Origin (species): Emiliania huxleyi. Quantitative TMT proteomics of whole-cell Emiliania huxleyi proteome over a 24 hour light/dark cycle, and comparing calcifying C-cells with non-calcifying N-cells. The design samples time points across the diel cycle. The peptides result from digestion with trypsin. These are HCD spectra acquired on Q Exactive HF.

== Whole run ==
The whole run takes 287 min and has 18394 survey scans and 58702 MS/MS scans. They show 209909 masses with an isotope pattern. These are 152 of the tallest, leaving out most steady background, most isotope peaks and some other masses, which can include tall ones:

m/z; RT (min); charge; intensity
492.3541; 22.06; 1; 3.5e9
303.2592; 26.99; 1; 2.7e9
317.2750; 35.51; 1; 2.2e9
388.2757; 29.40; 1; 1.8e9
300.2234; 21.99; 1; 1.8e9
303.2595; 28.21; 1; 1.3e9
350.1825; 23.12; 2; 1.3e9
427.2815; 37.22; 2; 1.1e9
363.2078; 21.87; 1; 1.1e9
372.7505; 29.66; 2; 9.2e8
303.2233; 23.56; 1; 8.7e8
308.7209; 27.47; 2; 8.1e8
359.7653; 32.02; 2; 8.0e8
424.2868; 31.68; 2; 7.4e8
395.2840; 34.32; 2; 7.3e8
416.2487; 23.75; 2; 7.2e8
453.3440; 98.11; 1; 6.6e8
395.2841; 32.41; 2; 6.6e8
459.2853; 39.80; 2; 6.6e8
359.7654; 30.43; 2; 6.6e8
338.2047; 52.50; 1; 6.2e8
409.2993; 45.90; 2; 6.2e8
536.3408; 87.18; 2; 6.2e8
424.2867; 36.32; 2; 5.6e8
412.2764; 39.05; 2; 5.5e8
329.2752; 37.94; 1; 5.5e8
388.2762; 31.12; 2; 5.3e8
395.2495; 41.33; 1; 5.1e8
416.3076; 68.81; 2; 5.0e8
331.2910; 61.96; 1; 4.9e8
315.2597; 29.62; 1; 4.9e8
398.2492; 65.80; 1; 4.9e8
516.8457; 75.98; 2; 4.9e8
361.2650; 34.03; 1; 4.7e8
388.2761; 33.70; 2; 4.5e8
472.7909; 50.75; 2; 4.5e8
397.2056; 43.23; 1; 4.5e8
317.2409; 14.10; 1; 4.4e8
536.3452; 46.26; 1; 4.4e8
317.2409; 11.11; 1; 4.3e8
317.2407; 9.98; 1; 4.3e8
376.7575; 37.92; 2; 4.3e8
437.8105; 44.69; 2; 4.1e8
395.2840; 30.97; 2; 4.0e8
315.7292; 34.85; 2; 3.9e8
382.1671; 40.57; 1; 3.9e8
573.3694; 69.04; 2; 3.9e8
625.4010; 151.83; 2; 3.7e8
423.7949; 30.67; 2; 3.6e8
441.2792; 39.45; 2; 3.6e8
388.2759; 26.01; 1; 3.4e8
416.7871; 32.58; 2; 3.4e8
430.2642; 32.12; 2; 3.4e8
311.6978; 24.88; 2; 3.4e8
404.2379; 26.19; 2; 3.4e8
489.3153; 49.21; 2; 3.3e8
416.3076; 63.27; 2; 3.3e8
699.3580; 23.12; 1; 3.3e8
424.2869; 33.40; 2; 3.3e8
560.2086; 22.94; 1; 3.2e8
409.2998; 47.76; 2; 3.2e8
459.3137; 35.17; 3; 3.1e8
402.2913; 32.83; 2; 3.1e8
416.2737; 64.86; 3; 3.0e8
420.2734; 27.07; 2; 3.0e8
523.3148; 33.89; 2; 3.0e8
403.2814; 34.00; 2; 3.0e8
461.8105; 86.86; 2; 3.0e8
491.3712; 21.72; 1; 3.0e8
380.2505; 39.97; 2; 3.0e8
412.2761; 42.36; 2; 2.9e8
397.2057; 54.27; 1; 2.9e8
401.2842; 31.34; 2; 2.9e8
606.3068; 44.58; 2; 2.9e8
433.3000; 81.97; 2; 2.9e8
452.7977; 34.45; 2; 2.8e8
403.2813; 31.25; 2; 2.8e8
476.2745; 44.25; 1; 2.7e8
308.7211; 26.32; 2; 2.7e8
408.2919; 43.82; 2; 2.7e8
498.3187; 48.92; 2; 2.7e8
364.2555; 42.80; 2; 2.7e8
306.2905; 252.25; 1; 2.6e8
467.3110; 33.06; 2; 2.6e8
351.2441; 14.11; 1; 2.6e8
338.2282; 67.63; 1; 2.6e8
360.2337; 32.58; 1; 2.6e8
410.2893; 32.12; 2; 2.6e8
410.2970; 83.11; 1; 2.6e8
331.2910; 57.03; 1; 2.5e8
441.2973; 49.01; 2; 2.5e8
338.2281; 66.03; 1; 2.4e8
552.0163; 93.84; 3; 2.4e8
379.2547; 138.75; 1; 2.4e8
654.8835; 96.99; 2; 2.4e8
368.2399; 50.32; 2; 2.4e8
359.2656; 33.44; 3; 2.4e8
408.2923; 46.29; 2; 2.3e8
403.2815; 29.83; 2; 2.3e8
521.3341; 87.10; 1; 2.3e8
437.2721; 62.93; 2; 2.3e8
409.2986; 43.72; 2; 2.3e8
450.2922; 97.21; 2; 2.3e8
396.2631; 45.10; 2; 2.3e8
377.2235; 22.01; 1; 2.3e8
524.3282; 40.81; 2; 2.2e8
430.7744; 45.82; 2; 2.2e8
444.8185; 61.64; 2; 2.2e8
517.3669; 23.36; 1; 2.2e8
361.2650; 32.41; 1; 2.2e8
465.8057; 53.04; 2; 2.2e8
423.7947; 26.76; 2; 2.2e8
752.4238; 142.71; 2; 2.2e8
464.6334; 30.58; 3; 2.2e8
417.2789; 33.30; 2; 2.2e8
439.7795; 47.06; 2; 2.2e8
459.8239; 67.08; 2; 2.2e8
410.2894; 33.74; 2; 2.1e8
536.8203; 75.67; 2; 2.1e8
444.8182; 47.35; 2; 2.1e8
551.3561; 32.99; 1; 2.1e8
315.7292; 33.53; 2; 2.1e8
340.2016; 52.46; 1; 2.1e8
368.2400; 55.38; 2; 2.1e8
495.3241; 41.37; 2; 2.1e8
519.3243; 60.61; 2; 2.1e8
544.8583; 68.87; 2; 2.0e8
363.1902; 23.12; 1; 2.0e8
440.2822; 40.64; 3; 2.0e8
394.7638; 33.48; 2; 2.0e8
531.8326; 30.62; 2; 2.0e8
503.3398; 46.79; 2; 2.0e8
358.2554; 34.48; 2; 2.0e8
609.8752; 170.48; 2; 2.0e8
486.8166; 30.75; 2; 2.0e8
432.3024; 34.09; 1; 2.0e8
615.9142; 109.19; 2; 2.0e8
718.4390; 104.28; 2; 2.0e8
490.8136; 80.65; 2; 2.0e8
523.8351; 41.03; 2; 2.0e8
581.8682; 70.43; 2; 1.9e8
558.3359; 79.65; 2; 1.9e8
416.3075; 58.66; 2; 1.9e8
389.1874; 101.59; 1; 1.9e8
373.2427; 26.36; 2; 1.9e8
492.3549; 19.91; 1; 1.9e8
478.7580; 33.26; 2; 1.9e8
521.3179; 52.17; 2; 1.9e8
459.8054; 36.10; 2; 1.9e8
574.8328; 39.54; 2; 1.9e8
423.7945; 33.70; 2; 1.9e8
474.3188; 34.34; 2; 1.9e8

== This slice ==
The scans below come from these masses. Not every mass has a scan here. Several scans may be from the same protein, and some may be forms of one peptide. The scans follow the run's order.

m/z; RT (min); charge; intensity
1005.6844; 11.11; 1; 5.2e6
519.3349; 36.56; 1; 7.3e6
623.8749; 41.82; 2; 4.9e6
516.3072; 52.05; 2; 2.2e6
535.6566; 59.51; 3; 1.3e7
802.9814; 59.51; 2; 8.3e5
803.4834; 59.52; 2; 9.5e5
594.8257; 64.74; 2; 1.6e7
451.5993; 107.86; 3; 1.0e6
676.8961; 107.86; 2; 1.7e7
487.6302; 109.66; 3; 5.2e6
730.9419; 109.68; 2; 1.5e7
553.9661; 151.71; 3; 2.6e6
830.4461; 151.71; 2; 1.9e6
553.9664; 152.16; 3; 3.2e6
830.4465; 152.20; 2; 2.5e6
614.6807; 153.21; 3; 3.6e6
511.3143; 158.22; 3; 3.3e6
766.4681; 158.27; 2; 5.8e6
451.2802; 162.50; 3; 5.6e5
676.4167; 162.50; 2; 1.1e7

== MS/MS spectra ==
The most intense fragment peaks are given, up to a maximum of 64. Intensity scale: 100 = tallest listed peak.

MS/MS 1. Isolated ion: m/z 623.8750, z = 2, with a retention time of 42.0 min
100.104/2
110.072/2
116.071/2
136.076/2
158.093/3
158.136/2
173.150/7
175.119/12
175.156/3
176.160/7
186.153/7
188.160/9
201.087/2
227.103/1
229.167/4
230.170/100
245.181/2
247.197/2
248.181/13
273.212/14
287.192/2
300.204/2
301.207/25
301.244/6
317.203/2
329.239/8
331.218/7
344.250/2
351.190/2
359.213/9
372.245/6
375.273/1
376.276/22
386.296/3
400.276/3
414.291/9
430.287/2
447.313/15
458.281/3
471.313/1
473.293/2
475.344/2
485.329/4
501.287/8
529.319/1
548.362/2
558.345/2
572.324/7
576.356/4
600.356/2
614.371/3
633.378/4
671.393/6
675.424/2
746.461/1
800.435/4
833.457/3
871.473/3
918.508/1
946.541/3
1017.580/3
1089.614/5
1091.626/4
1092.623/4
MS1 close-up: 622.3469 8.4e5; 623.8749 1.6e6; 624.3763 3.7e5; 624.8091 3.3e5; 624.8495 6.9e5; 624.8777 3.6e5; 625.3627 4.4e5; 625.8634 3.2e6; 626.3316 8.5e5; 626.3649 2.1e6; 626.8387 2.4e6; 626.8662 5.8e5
Annotated peaks: 376.276 y(1)+ +K[TMT6plex] | 447.313 y(2)+ +A | 576.356 y(3)+ +E | 675.424 y(4)+ +V | 746.461 y(5)+ +A | 946.541 y(7)+ +AE | 301.207 b(1)+ +[TMT6plex]-A | 372.245 b(2)+ +A | 501.287 b(3)+ +E | 572.324 b(4)+ +A | 671.393 b(5)+ +V | 800.435 b(6)+ +E | 871.473 b(7)+ +A | 430.287 y(2)-NH3+ | 558.345 y(3)-H2O+ | 273.212 a(1)+ | 344.250 a(2)+ | 473.293 a(3)+ | 230.170 tag ion
Peptide: [TMT6plex]-AAEAVEAK[TMT6plex]
Estimated confidence: 98%
Protein: RWD domain-containing protein (EHUX00137_LOCUS12794, A0A7S3S2E0)

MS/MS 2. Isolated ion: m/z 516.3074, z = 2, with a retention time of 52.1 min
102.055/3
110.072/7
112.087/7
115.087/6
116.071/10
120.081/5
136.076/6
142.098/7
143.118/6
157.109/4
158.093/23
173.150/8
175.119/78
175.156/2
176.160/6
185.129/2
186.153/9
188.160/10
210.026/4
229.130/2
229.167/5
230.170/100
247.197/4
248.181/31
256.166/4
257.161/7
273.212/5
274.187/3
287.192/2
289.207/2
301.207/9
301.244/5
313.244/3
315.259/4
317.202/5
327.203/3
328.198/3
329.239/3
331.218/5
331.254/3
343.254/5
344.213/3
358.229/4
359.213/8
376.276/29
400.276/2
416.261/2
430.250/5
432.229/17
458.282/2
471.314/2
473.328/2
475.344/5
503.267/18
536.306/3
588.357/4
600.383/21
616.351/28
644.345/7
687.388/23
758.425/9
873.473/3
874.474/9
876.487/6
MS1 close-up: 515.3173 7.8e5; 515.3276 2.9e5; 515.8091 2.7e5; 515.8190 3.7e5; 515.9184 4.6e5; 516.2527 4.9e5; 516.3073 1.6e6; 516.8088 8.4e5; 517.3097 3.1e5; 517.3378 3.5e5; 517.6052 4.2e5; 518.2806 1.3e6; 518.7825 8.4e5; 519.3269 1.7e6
Annotated peaks: 175.119 y(1)+ +R | 274.187 y(2)+ +V | 416.261 y(4)+ +AA | 600.383 y(6)+ +AL | 317.202 b(1)+ +[TMT6plex]-S | 432.229 b(2)+ +D | 503.267 b(3)+ +A | 616.351 b(4)+ +L | 687.388 b(5)+ +A | 758.425 b(6)+ +A | 157.109 y(1)-H2O+ | 158.093 y(1)-NH3+ | 257.161 y(2)-NH3+ | 328.198 y(3)-NH3+ | 289.207 a(1)+ | 588.357 a(4)+ | 256.166 int ALA | 327.203 int ALAA | 112.087 imm R-NH3 | 230.170 tag ion
Peptide: [TMT6plex]-SDALAAVR
Estimated confidence: 99%
Protein: Uncharacterized protein (EMIHUDRAFT_101569, R1CGT3)

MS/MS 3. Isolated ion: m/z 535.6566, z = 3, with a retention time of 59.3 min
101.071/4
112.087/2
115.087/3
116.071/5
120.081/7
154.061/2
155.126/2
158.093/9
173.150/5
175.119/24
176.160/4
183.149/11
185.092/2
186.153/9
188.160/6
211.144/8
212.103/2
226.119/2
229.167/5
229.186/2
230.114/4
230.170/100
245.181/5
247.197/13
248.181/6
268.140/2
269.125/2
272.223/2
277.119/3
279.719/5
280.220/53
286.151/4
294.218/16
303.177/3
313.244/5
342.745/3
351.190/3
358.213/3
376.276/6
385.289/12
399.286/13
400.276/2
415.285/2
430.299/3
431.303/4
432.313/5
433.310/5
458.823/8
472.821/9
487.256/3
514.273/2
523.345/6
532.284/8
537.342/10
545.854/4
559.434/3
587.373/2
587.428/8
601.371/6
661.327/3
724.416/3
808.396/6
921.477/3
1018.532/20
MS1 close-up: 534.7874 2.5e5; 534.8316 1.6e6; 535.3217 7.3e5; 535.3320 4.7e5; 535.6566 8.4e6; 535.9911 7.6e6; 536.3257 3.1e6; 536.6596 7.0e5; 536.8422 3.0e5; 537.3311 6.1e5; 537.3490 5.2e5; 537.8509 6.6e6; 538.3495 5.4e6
Annotated peaks: 175.119 y(1)+ +R | 303.177 y(2)+ +Q | 532.284 y(4)+ +QT | 661.327 y(5)+ +E | 808.396 y(6)+ +F | 921.477 y(7)+ +L | 1018.532 y(8)+ +P | 587.428 b(1)+ +[TMT6plex]-K[TMT6plex] | 294.218 b(1)++ | 342.745 b(2)++ +P | 399.286 b(3)++ +L | 472.821 b(4)++ +F | 537.342 b(5)++ +E | 601.371 b(6)++ +Q | 158.093 y(1)-NH3+ | 286.151 y(2)-NH3+ | 514.273 y(4)-H2O+ | 559.434 a(1)+ | 358.213 int PLF | 487.256 int PLFE | 101.071 imm Q | 112.087 imm R-NH3 | 120.081 imm F | 230.170 tag ion
Peptide: [TMT6plex]-K[TMT6plex]PLFEQTQR
Estimated confidence: 99%
Protein: Ribosomal protein L3 (EMIHUDRAFT_351077, R1CSW1)

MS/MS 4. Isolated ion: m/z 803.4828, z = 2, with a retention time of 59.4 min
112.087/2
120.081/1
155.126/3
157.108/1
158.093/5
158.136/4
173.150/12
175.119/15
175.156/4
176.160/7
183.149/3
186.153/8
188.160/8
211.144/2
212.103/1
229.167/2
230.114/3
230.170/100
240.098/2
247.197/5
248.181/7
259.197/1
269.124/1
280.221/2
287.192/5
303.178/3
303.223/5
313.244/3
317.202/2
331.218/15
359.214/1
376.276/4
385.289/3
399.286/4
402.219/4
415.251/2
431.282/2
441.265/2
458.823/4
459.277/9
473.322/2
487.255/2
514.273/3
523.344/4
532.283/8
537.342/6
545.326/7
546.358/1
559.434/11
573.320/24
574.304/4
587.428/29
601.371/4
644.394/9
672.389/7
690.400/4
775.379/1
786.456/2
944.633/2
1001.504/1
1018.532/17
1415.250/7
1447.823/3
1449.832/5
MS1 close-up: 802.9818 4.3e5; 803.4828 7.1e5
Annotated peaks: 175.119 y(1)+ +R | 303.178 y(2)+ +Q | 532.283 y(4)+ +QT | 1018.532 y(8)+ | 587.428 b(1)+ +[TMT6plex]-K[TMT6plex] | 944.633 b(4)+ +PLF | 537.342 b(5)++ +E | 601.371 b(6)++ +Q | 157.108 y(1)-H2O+ | 158.093 y(1)-NH3+ | 514.273 y(4)-H2O+ | 1001.504 y(8)-NH3+ | 559.434 a(1)+ | 487.255 int PLFE | 112.087 imm R-NH3 | 120.081 imm F | 230.170 tag ion
Peptide: [TMT6plex]-K[TMT6plex]PLFEQTQR via the M+1 peak
Estimated confidence: 99%
Protein: Ribosomal protein L3 (EMIHUDRAFT_351077, R1CSW1)

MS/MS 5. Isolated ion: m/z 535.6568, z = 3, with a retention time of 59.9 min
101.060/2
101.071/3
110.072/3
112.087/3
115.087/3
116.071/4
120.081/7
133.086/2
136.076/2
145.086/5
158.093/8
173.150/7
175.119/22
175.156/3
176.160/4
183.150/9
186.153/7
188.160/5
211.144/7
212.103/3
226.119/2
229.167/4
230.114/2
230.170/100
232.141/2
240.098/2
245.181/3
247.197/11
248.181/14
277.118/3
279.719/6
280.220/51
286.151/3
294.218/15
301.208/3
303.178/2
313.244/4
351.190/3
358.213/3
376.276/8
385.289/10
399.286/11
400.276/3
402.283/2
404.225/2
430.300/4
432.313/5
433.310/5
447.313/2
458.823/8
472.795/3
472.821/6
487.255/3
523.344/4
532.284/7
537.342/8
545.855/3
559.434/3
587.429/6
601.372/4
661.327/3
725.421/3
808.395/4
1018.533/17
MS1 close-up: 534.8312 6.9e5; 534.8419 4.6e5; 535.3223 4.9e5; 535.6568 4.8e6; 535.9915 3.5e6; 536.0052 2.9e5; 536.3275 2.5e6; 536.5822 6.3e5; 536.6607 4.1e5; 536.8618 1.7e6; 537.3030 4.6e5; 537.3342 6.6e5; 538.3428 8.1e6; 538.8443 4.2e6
The same precursor as scan 3. The peaks in common include that scan's b(5)++, b(6)++, y(1)+, y(2)+, y(4)+, y(5)+, y(6)+ and y(8)+.
Annotated peaks: 175.119 y(1)+ +R | 303.178 y(2)+ +Q | 404.225 y(3)+ +T | 532.284 y(4)+ +Q | 661.327 y(5)+ +E | 808.395 y(6)+ +F | 1018.533 y(8)+ +PL | 587.429 b(1)+ +[TMT6plex]-K[TMT6plex] | 294.218 b(1)++ | 399.286 b(3)++ +PL | 472.821 b(4)++ +F | 537.342 b(5)++ +E | 601.372 b(6)++ +Q | 158.093 y(1)-NH3+ | 286.151 y(2)-NH3+ | 559.434 a(1)+ | 358.213 int PLF | 487.255 int PLFE | 101.071 imm Q | 112.087 imm R-NH3 | 120.081 imm F | 230.170 tag ion
Peptide: [TMT6plex]-K[TMT6plex]PLFEQTQR
Estimated confidence: 99%
Protein: Ribosomal protein L3 (EMIHUDRAFT_351077, R1CSW1)

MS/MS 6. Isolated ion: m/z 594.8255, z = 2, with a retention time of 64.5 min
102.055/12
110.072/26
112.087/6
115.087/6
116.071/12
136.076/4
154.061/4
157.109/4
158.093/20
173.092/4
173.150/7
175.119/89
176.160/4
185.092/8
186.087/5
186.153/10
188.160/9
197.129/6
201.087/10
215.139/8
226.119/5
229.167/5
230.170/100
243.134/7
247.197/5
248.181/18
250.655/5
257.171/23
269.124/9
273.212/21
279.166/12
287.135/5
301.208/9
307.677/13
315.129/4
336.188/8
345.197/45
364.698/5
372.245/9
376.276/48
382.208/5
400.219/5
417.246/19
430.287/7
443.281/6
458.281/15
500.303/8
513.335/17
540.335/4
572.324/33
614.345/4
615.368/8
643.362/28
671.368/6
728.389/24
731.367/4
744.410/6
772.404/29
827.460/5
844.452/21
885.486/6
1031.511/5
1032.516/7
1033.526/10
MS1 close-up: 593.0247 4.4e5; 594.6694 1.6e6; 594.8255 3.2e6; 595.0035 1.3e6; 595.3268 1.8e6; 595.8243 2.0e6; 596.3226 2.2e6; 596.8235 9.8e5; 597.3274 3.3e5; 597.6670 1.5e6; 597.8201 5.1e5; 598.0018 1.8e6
Annotated peaks: 175.119 y(1)+ +R | 417.246 y(3)+ +LE | 731.367 y(6)+ +NAE | 844.452 y(7)+ +I | 345.197 b(1)+ +[TMT6plex]-D | 458.281 b(2)+ +I | 572.324 b(3)+ +N | 643.362 b(4)+ +A | 772.404 b(5)+ +E | 885.486 b(6)+ +L | 157.109 y(1)-H2O+ | 158.093 y(1)-NH3+ | 287.135 y(2)-NH3+ | 400.219 y(3)-NH3+ | 430.287 a(2)+ | 615.368 a(4)+ | 744.410 a(5)+ | 315.129 int NAE | 102.055 imm E | 112.087 imm R-NH3 | 230.170 tag ion
Peptide: [TMT6plex]-DINAELER
Estimated confidence: 99%
Protein: Ribosomal protein L3 (EMIHUDRAFT_351077, R1CSW1)

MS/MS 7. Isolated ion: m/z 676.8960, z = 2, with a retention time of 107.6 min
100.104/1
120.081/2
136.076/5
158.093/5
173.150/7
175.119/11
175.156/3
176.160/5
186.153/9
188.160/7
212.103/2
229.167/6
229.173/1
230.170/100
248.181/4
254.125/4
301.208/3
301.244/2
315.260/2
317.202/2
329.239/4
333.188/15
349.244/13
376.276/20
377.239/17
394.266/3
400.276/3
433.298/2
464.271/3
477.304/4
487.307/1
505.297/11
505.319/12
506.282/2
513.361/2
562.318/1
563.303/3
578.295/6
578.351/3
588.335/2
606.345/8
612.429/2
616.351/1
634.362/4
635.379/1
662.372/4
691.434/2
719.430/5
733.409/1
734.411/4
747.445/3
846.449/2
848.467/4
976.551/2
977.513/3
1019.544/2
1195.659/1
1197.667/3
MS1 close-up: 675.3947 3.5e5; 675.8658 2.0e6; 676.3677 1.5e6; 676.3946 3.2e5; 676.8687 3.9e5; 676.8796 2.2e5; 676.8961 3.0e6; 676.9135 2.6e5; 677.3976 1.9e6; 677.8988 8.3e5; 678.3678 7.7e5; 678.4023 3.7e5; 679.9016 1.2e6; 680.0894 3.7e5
Annotated peaks: 376.276 y(1)+ +K[TMT6plex] | 505.319 y(2)+ +E | 634.362 y(3)+ +E | 747.445 y(4)+ +L | 976.551 y(6)+ +QT | 377.239 b(1)+ +[TMT6plex]-F | 505.297 b(2)+ +Q | 606.345 b(3)+ +T | 719.430 b(4)+ +L | 848.467 b(5)+ +E | 977.513 b(6)+ +E | 487.307 y(2)-H2O+ | 616.351 y(3)-H2O+ | 588.335 b(3)-H2O+ | 349.244 a(1)+ | 477.304 a(2)+ | 578.351 a(3)+ | 691.434 a(4)+ | 120.081 imm F | 230.170 tag ion
Peptide: [TMT6plex]-FQTLEEK[TMT6plex]
Estimated confidence: 99%
Protein: Ribosomal protein L3 (EMIHUDRAFT_351077, R1CSW1)

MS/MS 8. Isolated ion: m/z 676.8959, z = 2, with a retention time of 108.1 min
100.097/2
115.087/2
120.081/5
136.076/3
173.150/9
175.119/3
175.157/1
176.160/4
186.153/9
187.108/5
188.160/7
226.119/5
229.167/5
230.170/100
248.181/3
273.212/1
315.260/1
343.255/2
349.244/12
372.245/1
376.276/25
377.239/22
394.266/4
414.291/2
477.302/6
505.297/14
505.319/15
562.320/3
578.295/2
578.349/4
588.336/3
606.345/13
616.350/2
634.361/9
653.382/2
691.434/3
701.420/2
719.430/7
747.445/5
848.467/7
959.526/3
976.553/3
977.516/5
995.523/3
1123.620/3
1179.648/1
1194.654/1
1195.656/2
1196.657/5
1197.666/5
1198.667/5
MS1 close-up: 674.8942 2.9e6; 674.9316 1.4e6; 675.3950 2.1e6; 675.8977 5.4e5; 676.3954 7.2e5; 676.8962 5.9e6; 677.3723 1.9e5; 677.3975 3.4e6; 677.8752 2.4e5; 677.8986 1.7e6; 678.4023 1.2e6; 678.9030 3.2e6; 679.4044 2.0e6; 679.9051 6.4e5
The same precursor as scan 7. Recurring here: scan 7's b(4)+, b(5)+, b(6)+, y(1)+, y(2)+, y(3)+, y(4)+ and y(6)+.
Annotated peaks: 376.276 y(1)+ +K[TMT6plex] | 505.319 y(2)+ +E | 634.361 y(3)+ +E | 747.445 y(4)+ +L | 976.553 y(6)+ +QT | 377.239 b(1)+ +[TMT6plex]-F | 505.297 b(2)+ +Q | 606.345 b(3)+ +T | 719.430 b(4)+ +L | 848.467 b(5)+ +E | 977.516 b(6)+ +E | 616.350 y(3)-H2O+ | 959.526 y(6)-NH3+ | 588.336 b(3)-H2O+ | 701.420 b(4)-H2O+ | 349.244 a(1)+ | 477.302 a(2)+ | 578.349 a(3)+ | 691.434 a(4)+ | 120.081 imm F | 230.170 tag ion
Peptide: [TMT6plex]-FQTLEEK[TMT6plex]
Estimated confidence: 99%
Protein: Ribosomal protein L3 (EMIHUDRAFT_351077, R1CSW1)

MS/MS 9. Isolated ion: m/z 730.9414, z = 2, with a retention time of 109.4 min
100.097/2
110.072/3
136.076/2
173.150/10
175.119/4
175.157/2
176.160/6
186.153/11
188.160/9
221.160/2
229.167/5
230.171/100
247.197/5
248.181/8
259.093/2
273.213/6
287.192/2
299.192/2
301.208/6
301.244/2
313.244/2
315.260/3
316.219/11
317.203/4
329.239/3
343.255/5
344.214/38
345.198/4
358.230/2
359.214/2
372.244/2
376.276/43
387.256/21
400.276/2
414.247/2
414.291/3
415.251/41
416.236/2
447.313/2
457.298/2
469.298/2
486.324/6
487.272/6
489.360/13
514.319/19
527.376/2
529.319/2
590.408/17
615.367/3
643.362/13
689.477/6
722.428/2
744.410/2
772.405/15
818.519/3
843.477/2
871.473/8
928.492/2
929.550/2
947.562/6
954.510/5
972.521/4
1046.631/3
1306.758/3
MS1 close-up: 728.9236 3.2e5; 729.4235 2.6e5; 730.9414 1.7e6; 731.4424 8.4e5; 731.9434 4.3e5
Annotated peaks: 376.276 y(1)+ +K[TMT6plex] | 489.360 y(2)+ +L | 590.408 y(3)+ +T | 689.477 y(4)+ +V | 818.519 y(5)+ +E | 947.562 y(6)+ +E | 1046.631 y(7)+ +V | 344.214 b(1)+ +[TMT6plex]-N | 415.251 b(2)+ +A | 514.319 b(3)+ +V | 643.362 b(4)+ +E | 772.405 b(5)+ +E | 871.473 b(6)+ +V | 972.521 b(7)+ +T | 929.550 y(6)-H2O+ | 954.510 b(7)-H2O+ | 316.219 a(1)+ | 387.256 a(2)+ | 486.324 a(3)+ | 615.367 a(4)+ | 744.410 a(5)+ | 843.477 a(6)+ | 722.428 precursor-NH3++ | 259.093 int EE | 230.171 tag ion
Peptide: [TMT6plex]-NAVEEVTLK[TMT6plex]
Estimated confidence: 99%
Protein: Ribosomal protein L3 (EMIHUDRAFT_351077, R1CSW1)

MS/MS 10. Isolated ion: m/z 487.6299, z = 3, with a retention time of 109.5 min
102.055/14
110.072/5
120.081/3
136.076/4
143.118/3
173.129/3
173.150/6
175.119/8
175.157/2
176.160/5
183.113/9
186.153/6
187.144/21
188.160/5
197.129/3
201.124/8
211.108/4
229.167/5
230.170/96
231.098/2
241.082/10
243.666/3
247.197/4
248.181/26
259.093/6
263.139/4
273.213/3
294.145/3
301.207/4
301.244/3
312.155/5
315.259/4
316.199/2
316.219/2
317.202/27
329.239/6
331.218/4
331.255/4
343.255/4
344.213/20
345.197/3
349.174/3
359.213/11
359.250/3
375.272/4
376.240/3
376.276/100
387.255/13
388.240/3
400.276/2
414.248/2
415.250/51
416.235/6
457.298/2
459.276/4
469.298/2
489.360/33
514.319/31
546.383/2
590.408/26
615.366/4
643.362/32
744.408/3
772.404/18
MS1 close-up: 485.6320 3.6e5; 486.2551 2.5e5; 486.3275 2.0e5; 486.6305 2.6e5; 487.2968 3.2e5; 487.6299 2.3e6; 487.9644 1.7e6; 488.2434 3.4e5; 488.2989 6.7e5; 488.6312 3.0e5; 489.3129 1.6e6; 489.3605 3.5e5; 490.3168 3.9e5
Same neutral mass as scan 9, at another charge and at about the same time. The peaks in common include scan 9's b(1)+, b(2)+, b(3)+, b(4)+, b(5)+, y(1)+, y(2)+ and y(3)+.
Annotated peaks: 376.276 y(1)+ +K[TMT6plex] | 489.360 y(2)+ +L | 590.408 y(3)+ +T | 344.213 b(1)+ +[TMT6plex]-N | 415.250 b(2)+ +A | 514.319 b(3)+ +V | 643.362 b(4)+ +E | 772.404 b(5)+ +E | 359.250 y(1)-NH3+ | 316.219 a(1)+ | 387.255 a(2)+ | 615.366 a(4)+ | 744.408 a(5)+ | 173.129 int VT-CO | 183.113 int VT-H2O | 201.124 int VT | 231.098 int EE-CO | 241.082 int EE-H2O | 259.093 int EE | 102.055 imm E | 230.170 tag ion
Peptide: [TMT6plex]-NAVEEVTLK[TMT6plex]
Estimated confidence: 99%
Protein: Ribosomal protein L3 (EMIHUDRAFT_351077, R1CSW1)

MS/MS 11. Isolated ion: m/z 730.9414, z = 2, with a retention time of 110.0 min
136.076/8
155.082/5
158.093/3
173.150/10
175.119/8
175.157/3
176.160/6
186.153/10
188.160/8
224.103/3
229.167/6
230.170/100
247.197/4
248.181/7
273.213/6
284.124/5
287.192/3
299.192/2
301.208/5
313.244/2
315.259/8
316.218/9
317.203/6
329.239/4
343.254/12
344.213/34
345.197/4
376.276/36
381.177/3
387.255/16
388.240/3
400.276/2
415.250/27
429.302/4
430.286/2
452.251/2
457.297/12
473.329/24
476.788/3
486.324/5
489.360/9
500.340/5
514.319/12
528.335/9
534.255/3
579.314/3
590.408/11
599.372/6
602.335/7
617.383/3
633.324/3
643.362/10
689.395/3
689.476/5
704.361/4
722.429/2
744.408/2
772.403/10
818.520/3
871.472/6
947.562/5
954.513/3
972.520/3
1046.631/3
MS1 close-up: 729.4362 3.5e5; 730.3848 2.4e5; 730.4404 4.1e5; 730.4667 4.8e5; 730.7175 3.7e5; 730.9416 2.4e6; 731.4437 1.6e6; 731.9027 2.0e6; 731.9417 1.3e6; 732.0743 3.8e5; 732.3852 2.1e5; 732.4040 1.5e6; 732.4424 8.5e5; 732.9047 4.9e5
The same precursor as scan 9. The peaks in common include that scan's b(7)+, y(1)+, y(2)+, y(3)+, y(4)+, y(5)+, y(6)+ and y(7)+.
Annotated peaks: 376.276 y(1)+ +K[TMT6plex] | 489.360 y(2)+ +L | 590.408 y(3)+ +T | 689.476 y(4)+ +V | 818.520 y(5)+ +E | 947.562 y(6)+ +E | 1046.631 y(7)+ +V | 344.213 b(1)+ +[TMT6plex]-N | 415.250 b(2)+ +A | 514.319 b(3)+ +V | 643.362 b(4)+ +E | 772.403 b(5)+ +E | 871.472 b(6)+ +V | 972.520 b(7)+ +T | 954.513 b(7)-H2O+ | 316.218 a(1)+ | 387.255 a(2)+ | 486.324 a(3)+ | 744.408 a(5)+ | 722.429 precursor-NH3++ | 230.170 tag ion
Peptide: [TMT6plex]-NAVEEVTLK[TMT6plex]
Estimated confidence: 99%
Protein: Ribosomal protein L3 (EMIHUDRAFT_351077, R1CSW1)

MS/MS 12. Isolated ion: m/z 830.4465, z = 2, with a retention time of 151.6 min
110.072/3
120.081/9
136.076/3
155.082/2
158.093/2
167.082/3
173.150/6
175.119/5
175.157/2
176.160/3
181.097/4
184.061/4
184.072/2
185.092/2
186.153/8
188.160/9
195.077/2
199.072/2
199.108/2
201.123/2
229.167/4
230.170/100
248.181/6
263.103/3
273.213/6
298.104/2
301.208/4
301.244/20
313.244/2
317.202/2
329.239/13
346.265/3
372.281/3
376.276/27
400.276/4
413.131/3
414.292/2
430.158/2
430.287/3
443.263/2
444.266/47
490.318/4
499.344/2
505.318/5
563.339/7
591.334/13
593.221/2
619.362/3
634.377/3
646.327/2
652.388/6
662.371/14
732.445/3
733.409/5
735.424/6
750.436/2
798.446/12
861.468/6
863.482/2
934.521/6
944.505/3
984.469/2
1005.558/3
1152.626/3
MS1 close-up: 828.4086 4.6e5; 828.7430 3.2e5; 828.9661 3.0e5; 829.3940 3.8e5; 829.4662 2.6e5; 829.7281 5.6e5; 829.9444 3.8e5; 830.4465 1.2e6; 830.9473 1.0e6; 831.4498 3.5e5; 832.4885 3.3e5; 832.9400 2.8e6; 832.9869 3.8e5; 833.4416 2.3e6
Annotated peaks: 376.276 y(1)+ +K[TMT6plex] | 505.318 y(2)+ +E | 652.388 y(3)+ +F | 329.239 b(1)+ +[TMT6plex]-V | 444.266 b(2)+ +D | 591.334 b(3)+ +F | 662.371 b(4)+ +A | 733.409 b(5)+ +A | 861.468 b(6)+ +Q | 634.377 y(3)-H2O+ | 735.424 y(4)-CH4SO+ | 863.482 y(5)-CH4SO+ | 934.521 y(6)-CH4SO+ | 1005.558 y(7)-CH4SO+ | 1152.626 y(8)-CH4SO+ | 944.505 b(7)-CH4SO+ | 301.244 a(1)+ | 563.339 a(3)+ | 798.446 precursor-CH4SO++ | 120.081 imm F | 230.170 tag ion
Peptide: [TMT6plex]-VDFAAQM[Oxidation]FEK[TMT6plex]
Estimated confidence: 99%
Protein: Ribosomal protein L3 (EMIHUDRAFT_351077, R1CSW1)

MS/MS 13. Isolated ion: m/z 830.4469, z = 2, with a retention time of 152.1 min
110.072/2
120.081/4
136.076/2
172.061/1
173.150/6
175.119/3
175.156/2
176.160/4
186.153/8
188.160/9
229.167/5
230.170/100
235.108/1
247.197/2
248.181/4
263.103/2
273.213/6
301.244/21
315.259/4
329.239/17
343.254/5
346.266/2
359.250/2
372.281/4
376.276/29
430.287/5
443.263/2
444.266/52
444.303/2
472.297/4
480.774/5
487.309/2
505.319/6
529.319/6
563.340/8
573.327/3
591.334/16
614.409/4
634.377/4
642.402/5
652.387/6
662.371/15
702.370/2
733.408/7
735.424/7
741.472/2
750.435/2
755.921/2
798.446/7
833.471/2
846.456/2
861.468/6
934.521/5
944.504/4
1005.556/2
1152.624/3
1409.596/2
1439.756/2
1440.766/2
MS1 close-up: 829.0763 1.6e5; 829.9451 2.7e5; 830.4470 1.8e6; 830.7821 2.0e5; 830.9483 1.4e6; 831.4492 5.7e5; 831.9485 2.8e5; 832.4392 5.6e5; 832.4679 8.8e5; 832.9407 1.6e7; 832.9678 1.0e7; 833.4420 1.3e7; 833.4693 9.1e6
Same precursor as scan 12. The peaks in common include that scan's b(2)+, b(3)+, b(4)+, b(5)+, b(6)+, y(1)+, y(2)+ and y(3)+.
Annotated peaks: 376.276 y(1)+ +K[TMT6plex] | 505.319 y(2)+ +E | 652.387 y(3)+ +F | 329.239 b(1)+ +[TMT6plex]-V | 444.266 b(2)+ +D | 591.334 b(3)+ +F | 662.371 b(4)+ +A | 733.408 b(5)+ +A | 861.468 b(6)+ +Q | 359.250 y(1)-NH3+ | 487.309 y(2)-H2O+ | 634.377 y(3)-H2O+ | 735.424 y(4)-CH4SO+ | 934.521 y(6)-CH4SO+ | 1005.556 y(7)-CH4SO+ | 1152.624 y(8)-CH4SO+ | 573.327 b(3)-H2O+ | 944.504 b(7)-CH4SO+ | 301.244 a(1)+ | 563.340 a(3)+ | 833.471 a(6)+ | 798.446 precursor-CH4SO++ | 235.108 int DF-CO | 263.103 int DF | 120.081 imm F | 230.170 tag ion
Peptide: [TMT6plex]-VDFAAQM[Oxidation]FEK[TMT6plex]
Estimated confidence: 99%
Protein: Ribosomal protein L3 (EMIHUDRAFT_351077, R1CSW1)

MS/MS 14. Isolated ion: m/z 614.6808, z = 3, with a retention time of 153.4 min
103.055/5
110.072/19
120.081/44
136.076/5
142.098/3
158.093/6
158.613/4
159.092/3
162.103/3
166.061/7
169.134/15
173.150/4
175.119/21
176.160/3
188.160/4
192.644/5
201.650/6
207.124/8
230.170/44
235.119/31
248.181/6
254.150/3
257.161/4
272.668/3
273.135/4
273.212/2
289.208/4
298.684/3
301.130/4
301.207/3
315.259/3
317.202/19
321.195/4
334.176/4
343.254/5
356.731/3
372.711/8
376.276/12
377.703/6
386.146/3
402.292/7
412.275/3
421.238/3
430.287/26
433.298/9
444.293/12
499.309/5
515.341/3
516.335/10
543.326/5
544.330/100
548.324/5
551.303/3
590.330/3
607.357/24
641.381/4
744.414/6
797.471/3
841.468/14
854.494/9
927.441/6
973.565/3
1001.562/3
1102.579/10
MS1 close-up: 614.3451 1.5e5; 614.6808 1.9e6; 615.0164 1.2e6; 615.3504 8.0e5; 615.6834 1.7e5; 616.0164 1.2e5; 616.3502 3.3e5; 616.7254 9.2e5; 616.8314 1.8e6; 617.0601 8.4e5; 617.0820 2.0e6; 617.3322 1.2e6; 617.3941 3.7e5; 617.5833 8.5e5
Annotated peaks: 175.119 y(1)+ +R | 444.293 y(4)+ +GLV | 607.357 y(5)+ +Y | 744.414 y(6)+ +H | 372.711 y(6)++ | 841.468 y(7)+ +P | 421.238 y(7)++ | 1102.579 y(10)+ +GGF | 317.202 b(1)+ +[TMT6plex]-S | 430.287 b(2)+ +I | 544.330 b(3)+ +N | 641.381 b(4)+ +P | 797.471 b(6)+ +VG | 854.494 b(7)+ +G | 1001.562 b(8)+ +F | 158.093 y(1)-NH3+ | 257.161 y(2)-NH3+ | 590.330 y(5)-NH3+ | 412.275 b(2)-H2O+ | 289.208 a(1)+ | 402.292 a(2)+ | 516.335 a(3)+ | 973.565 a(8)+ | 207.124 int PH-CO | 235.119 int PH | 254.150 int PVG | 273.135 int HY-CO | 301.130 int HY | 334.176 int YGL | 110.072 imm H | 120.081 imm F | 136.076 imm Y | 230.170 tag ion
Peptide: [TMT6plex]-SINPVGGFPHYGLVR
Estimated confidence: 99%
Protein: Ribosomal protein L3 (EMIHUDRAFT_351077, R1CSW1)

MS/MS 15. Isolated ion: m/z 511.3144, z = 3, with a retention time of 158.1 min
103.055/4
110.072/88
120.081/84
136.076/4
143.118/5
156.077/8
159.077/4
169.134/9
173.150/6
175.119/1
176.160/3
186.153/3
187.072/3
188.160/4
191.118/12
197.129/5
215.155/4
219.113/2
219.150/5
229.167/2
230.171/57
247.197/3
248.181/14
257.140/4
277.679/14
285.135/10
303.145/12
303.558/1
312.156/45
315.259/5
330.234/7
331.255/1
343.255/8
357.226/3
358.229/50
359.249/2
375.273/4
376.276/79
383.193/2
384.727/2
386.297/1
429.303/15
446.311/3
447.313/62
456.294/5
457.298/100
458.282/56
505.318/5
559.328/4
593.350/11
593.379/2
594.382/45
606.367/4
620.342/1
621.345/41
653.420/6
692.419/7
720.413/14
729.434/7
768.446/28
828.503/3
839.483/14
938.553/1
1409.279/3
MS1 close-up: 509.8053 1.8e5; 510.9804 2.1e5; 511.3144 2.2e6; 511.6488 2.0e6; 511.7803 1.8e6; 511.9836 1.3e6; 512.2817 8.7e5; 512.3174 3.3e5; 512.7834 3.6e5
Annotated peaks: 376.276 y(1)+ +K[TMT6plex] | 447.313 y(2)+ +A | 594.382 y(3)+ +F | 358.229 b(1)+ +[TMT6plex]-Q | 457.298 b(2)+ +V | 653.420 b(4)+ +PV | 768.446 b(5)+ +D | 839.483 b(6)+ +A | 938.553 b(7)+ +V | 359.249 y(1)-NH3+ | 330.234 a(1)+ | 429.303 a(2)+ | 159.077 int DA-CO | 169.134 int VP-CO | 187.072 int DA | 191.118 int FA-CO | 197.129 int VP | 219.113 int FA | 312.156 int PVD | 383.193 int PVDA | 120.081 imm F | 230.171 tag ion
Peptide: [TMT6plex]-QVPVDAVFAK[TMT6plex]
Estimated confidence: 99%
Protein: Ribosomal protein L3 (EMIHUDRAFT_351077, R1CSW1)

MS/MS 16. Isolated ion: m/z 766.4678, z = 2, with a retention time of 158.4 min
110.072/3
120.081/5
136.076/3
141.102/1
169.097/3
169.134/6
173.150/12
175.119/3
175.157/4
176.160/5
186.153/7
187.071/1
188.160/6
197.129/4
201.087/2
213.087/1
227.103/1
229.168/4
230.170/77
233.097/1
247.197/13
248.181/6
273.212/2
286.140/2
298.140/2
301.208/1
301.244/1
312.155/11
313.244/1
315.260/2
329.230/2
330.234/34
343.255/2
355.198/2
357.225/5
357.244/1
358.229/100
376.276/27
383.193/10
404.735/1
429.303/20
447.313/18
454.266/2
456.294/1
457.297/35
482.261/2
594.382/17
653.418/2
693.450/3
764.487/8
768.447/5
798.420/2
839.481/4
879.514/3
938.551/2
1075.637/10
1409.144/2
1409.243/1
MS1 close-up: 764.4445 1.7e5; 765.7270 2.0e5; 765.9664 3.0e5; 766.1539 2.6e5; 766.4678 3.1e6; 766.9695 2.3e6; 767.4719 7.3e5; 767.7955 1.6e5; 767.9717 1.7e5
Same neutral mass as scan 15, at another charge and at about the same time. The peaks in common include scan 15's b(2)+, b(4)+, b(5)+, b(6)+, b(7)+, y(1)+, y(2)+ and y(3)+.
Annotated peaks: 376.276 y(1)+ +K[TMT6plex] | 447.313 y(2)+ +A | 594.382 y(3)+ +F | 693.450 y(4)+ +V | 764.487 y(5)+ +A | 879.514 y(6)+ +D | 1075.637 y(8)+ +PV | 358.229 b(1)+ +[TMT6plex]-Q | 457.297 b(2)+ +V | 653.418 b(4)+ +PV | 768.447 b(5)+ +D | 839.481 b(6)+ +A | 938.551 b(7)+ +V | 330.234 a(1)+ | 429.303 a(2)+ | 169.134 int VP-CO | 187.071 int DA | 197.129 int VP | 286.140 int VDA | 312.155 int PVD | 383.193 int PVDA | 482.261 int PVDAV | 120.081 imm F | 230.170 tag ion
Peptide: [TMT6plex]-QVPVDAVFAK[TMT6plex]
Estimated confidence: 99%
Protein: Ribosomal protein L3 (EMIHUDRAFT_351077, R1CSW1)

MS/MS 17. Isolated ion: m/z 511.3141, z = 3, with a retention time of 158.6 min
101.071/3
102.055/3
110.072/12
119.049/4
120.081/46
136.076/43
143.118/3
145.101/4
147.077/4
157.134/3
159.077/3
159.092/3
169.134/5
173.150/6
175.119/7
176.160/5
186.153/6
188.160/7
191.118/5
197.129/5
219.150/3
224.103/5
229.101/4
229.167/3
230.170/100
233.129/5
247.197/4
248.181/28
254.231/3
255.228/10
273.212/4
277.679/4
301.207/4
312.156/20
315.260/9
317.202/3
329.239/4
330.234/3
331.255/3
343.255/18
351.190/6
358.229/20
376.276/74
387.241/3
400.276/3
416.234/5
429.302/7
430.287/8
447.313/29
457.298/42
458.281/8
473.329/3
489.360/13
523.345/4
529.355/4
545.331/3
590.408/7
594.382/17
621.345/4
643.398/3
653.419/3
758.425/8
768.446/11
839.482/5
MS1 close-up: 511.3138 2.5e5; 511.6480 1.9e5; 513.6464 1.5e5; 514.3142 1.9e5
The same neutral mass as scan 16, at another charge and at about the same time. Shared peaks include scan 16's b(1)+, b(2)+, b(4)+, b(5)+, b(6)+, y(1)+, y(2)+ and y(3)+.
Annotated peaks: 376.276 y(1)+ +K[TMT6plex] | 447.313 y(2)+ +A | 594.382 y(3)+ +F | 358.229 b(1)+ +[TMT6plex]-Q | 457.298 b(2)+ +V | 653.419 b(4)+ +PV | 768.446 b(5)+ +D | 839.482 b(6)+ +A | 430.287 y(2)-NH3+ | 330.234 a(1)+ | 429.302 a(2)+ | 312.156 int PVD | 101.071 imm Q | 120.081 imm F | 230.170 tag ion
Peptide: [TMT6plex]-QVPVDAVFAK[TMT6plex]
Estimated confidence: 99%
Protein: Ribosomal protein L3 (EMIHUDRAFT_351077, R1CSW1)

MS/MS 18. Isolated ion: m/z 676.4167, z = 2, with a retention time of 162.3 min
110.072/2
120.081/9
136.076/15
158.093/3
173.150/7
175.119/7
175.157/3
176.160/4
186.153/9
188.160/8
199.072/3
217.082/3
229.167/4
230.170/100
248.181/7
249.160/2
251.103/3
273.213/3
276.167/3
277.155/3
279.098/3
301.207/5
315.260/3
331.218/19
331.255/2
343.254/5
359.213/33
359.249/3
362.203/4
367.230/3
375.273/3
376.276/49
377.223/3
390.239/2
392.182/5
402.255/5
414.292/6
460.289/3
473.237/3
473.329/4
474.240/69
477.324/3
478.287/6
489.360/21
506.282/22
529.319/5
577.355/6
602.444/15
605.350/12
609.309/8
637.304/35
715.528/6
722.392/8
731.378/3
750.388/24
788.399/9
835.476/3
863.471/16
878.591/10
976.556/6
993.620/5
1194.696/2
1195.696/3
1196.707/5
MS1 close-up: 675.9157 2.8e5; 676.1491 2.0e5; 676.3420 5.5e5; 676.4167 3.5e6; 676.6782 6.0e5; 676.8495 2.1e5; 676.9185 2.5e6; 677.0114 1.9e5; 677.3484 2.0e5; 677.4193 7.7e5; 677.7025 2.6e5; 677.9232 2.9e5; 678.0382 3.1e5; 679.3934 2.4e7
Annotated peaks: 376.276 y(1)+ +K[TMT6plex] | 489.360 y(2)+ +L | 602.444 y(3)+ +L | 715.528 y(4)+ +L | 878.591 y(5)+ +Y | 993.620 y(6)+ +D | 359.213 b(1)+ +[TMT6plex]-E | 474.240 b(2)+ +D | 637.304 b(3)+ +Y | 750.388 b(4)+ +L | 863.471 b(5)+ +L | 976.556 b(6)+ +L | 359.249 y(1)-NH3+ | 331.218 a(1)+ | 609.309 a(3)+ | 722.392 a(4)+ | 835.476 a(5)+ | 249.160 int YL-CO | 251.103 int DY-CO | 277.155 int YL | 279.098 int DY | 390.239 int YLL | 392.182 int DYL | 136.076 imm Y | 230.170 tag ion
Peptide: [TMT6plex]-EDYLLLK[TMT6plex]
Estimated confidence: 99%
Protein: Ribosomal protein L3 (EMIHUDRAFT_351077, R1CSW1)

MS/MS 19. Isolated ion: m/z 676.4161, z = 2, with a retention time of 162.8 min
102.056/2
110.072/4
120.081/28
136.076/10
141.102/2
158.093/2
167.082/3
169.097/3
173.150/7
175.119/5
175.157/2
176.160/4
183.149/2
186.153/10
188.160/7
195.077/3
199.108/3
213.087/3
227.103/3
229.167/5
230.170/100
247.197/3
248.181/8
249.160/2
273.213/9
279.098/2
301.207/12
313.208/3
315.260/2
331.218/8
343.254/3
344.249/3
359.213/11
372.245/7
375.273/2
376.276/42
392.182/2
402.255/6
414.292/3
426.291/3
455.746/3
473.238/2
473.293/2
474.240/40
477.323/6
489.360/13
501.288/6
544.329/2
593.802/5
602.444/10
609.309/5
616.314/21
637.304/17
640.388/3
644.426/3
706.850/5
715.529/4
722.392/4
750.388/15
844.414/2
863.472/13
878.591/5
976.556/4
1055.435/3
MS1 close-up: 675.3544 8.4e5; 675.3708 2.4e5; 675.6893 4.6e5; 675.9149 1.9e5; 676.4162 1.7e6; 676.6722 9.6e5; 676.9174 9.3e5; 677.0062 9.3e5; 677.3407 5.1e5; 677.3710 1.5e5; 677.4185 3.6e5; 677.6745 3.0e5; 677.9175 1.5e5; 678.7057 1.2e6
Same precursor as scan 18. Shared peaks include scan 18's b(4)+, b(5)+, b(6)+, y(1)+, y(2)+, y(3)+, y(4)+ and y(5)+.
Annotated peaks: 376.276 y(1)+ +K[TMT6plex] | 489.360 y(2)+ +L | 602.444 y(3)+ +L | 715.529 y(4)+ +L | 878.591 y(5)+ +Y | 359.213 b(1)+ +[TMT6plex]-E | 474.240 b(2)+ +D | 637.304 b(3)+ +Y | 750.388 b(4)+ +L | 863.472 b(5)+ +L | 976.556 b(6)+ +L | 331.218 a(1)+ | 609.309 a(3)+ | 722.392 a(4)+ | 392.182 int DYL | 102.056 imm E | 136.076 imm Y | 230.170 tag ion
Peptide: [TMT6plex]-EDYLLLK[TMT6plex]
Estimated confidence: 99%
Protein: Ribosomal protein L3 (EMIHUDRAFT_351077, R1CSW1)

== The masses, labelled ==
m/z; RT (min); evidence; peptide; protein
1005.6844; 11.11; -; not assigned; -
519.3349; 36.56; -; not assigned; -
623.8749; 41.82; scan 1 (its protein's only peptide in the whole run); [TMT6plex]-AAEAVEAK[TMT6plex]; RWD domain-containing protein (A0A7S3S2E0) (rests on one peptide)
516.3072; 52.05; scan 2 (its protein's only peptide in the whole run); [TMT6plex]-SDALAAVR; Uncharacterized protein (R1CGT3) (rests on one peptide)
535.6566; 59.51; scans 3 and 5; [TMT6plex]-K[TMT6plex]PLFEQTQR; Ribosomal protein L3 (R1CSW1)
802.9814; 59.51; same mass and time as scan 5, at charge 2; [TMT6plex]-K[TMT6plex]PLFEQTQR; Ribosomal protein L3 (R1CSW1)
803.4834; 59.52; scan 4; [TMT6plex]-K[TMT6plex]PLFEQTQR via the M+1 peak; Ribosomal protein L3 (R1CSW1)
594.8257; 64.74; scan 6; [TMT6plex]-DINAELER; Ribosomal protein L3 (R1CSW1)
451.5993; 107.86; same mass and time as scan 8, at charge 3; [TMT6plex]-FQTLEEK[TMT6plex]; Ribosomal protein L3 (R1CSW1)
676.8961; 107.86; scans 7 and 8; [TMT6plex]-FQTLEEK[TMT6plex]; Ribosomal protein L3 (R1CSW1)
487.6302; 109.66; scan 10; [TMT6plex]-NAVEEVTLK[TMT6plex]; Ribosomal protein L3 (R1CSW1)
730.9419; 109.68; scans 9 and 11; [TMT6plex]-NAVEEVTLK[TMT6plex]; Ribosomal protein L3 (R1CSW1)
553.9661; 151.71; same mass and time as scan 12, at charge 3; [TMT6plex]-VDFAAQM[Oxidation]FEK[TMT6plex]; Ribosomal protein L3 (R1CSW1)
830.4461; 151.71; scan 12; [TMT6plex]-VDFAAQM[Oxidation]FEK[TMT6plex]; Ribosomal protein L3 (R1CSW1)
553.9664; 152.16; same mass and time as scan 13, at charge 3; [TMT6plex]-VDFAAQM[Oxidation]FEK[TMT6plex]; Ribosomal protein L3 (R1CSW1)
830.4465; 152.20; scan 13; [TMT6plex]-VDFAAQM[Oxidation]FEK[TMT6plex]; Ribosomal protein L3 (R1CSW1)
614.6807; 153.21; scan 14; [TMT6plex]-SINPVGGFPHYGLVR; Ribosomal protein L3 (R1CSW1)
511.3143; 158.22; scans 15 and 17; [TMT6plex]-QVPVDAVFAK[TMT6plex]; Ribosomal protein L3 (R1CSW1)
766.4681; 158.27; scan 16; [TMT6plex]-QVPVDAVFAK[TMT6plex]; Ribosomal protein L3 (R1CSW1)
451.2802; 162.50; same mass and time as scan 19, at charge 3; [TMT6plex]-EDYLLLK[TMT6plex]; Ribosomal protein L3 (R1CSW1)
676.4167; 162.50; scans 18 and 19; [TMT6plex]-EDYLLLK[TMT6plex]; Ribosomal protein L3 (R1CSW1)

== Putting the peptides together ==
- Scans 3, 4, 5, 6, 7, 8, 9, 10, 11, 12, 13, 14, 15, 16, 17, 18 and 19: 8 peptides of Ribosomal protein L3 (EMIHUDRAFT_351077, R1CSW1). These scans cover residues 25-32, 74-93, 186-207, 222-239 and 252-258 of its 270 residues.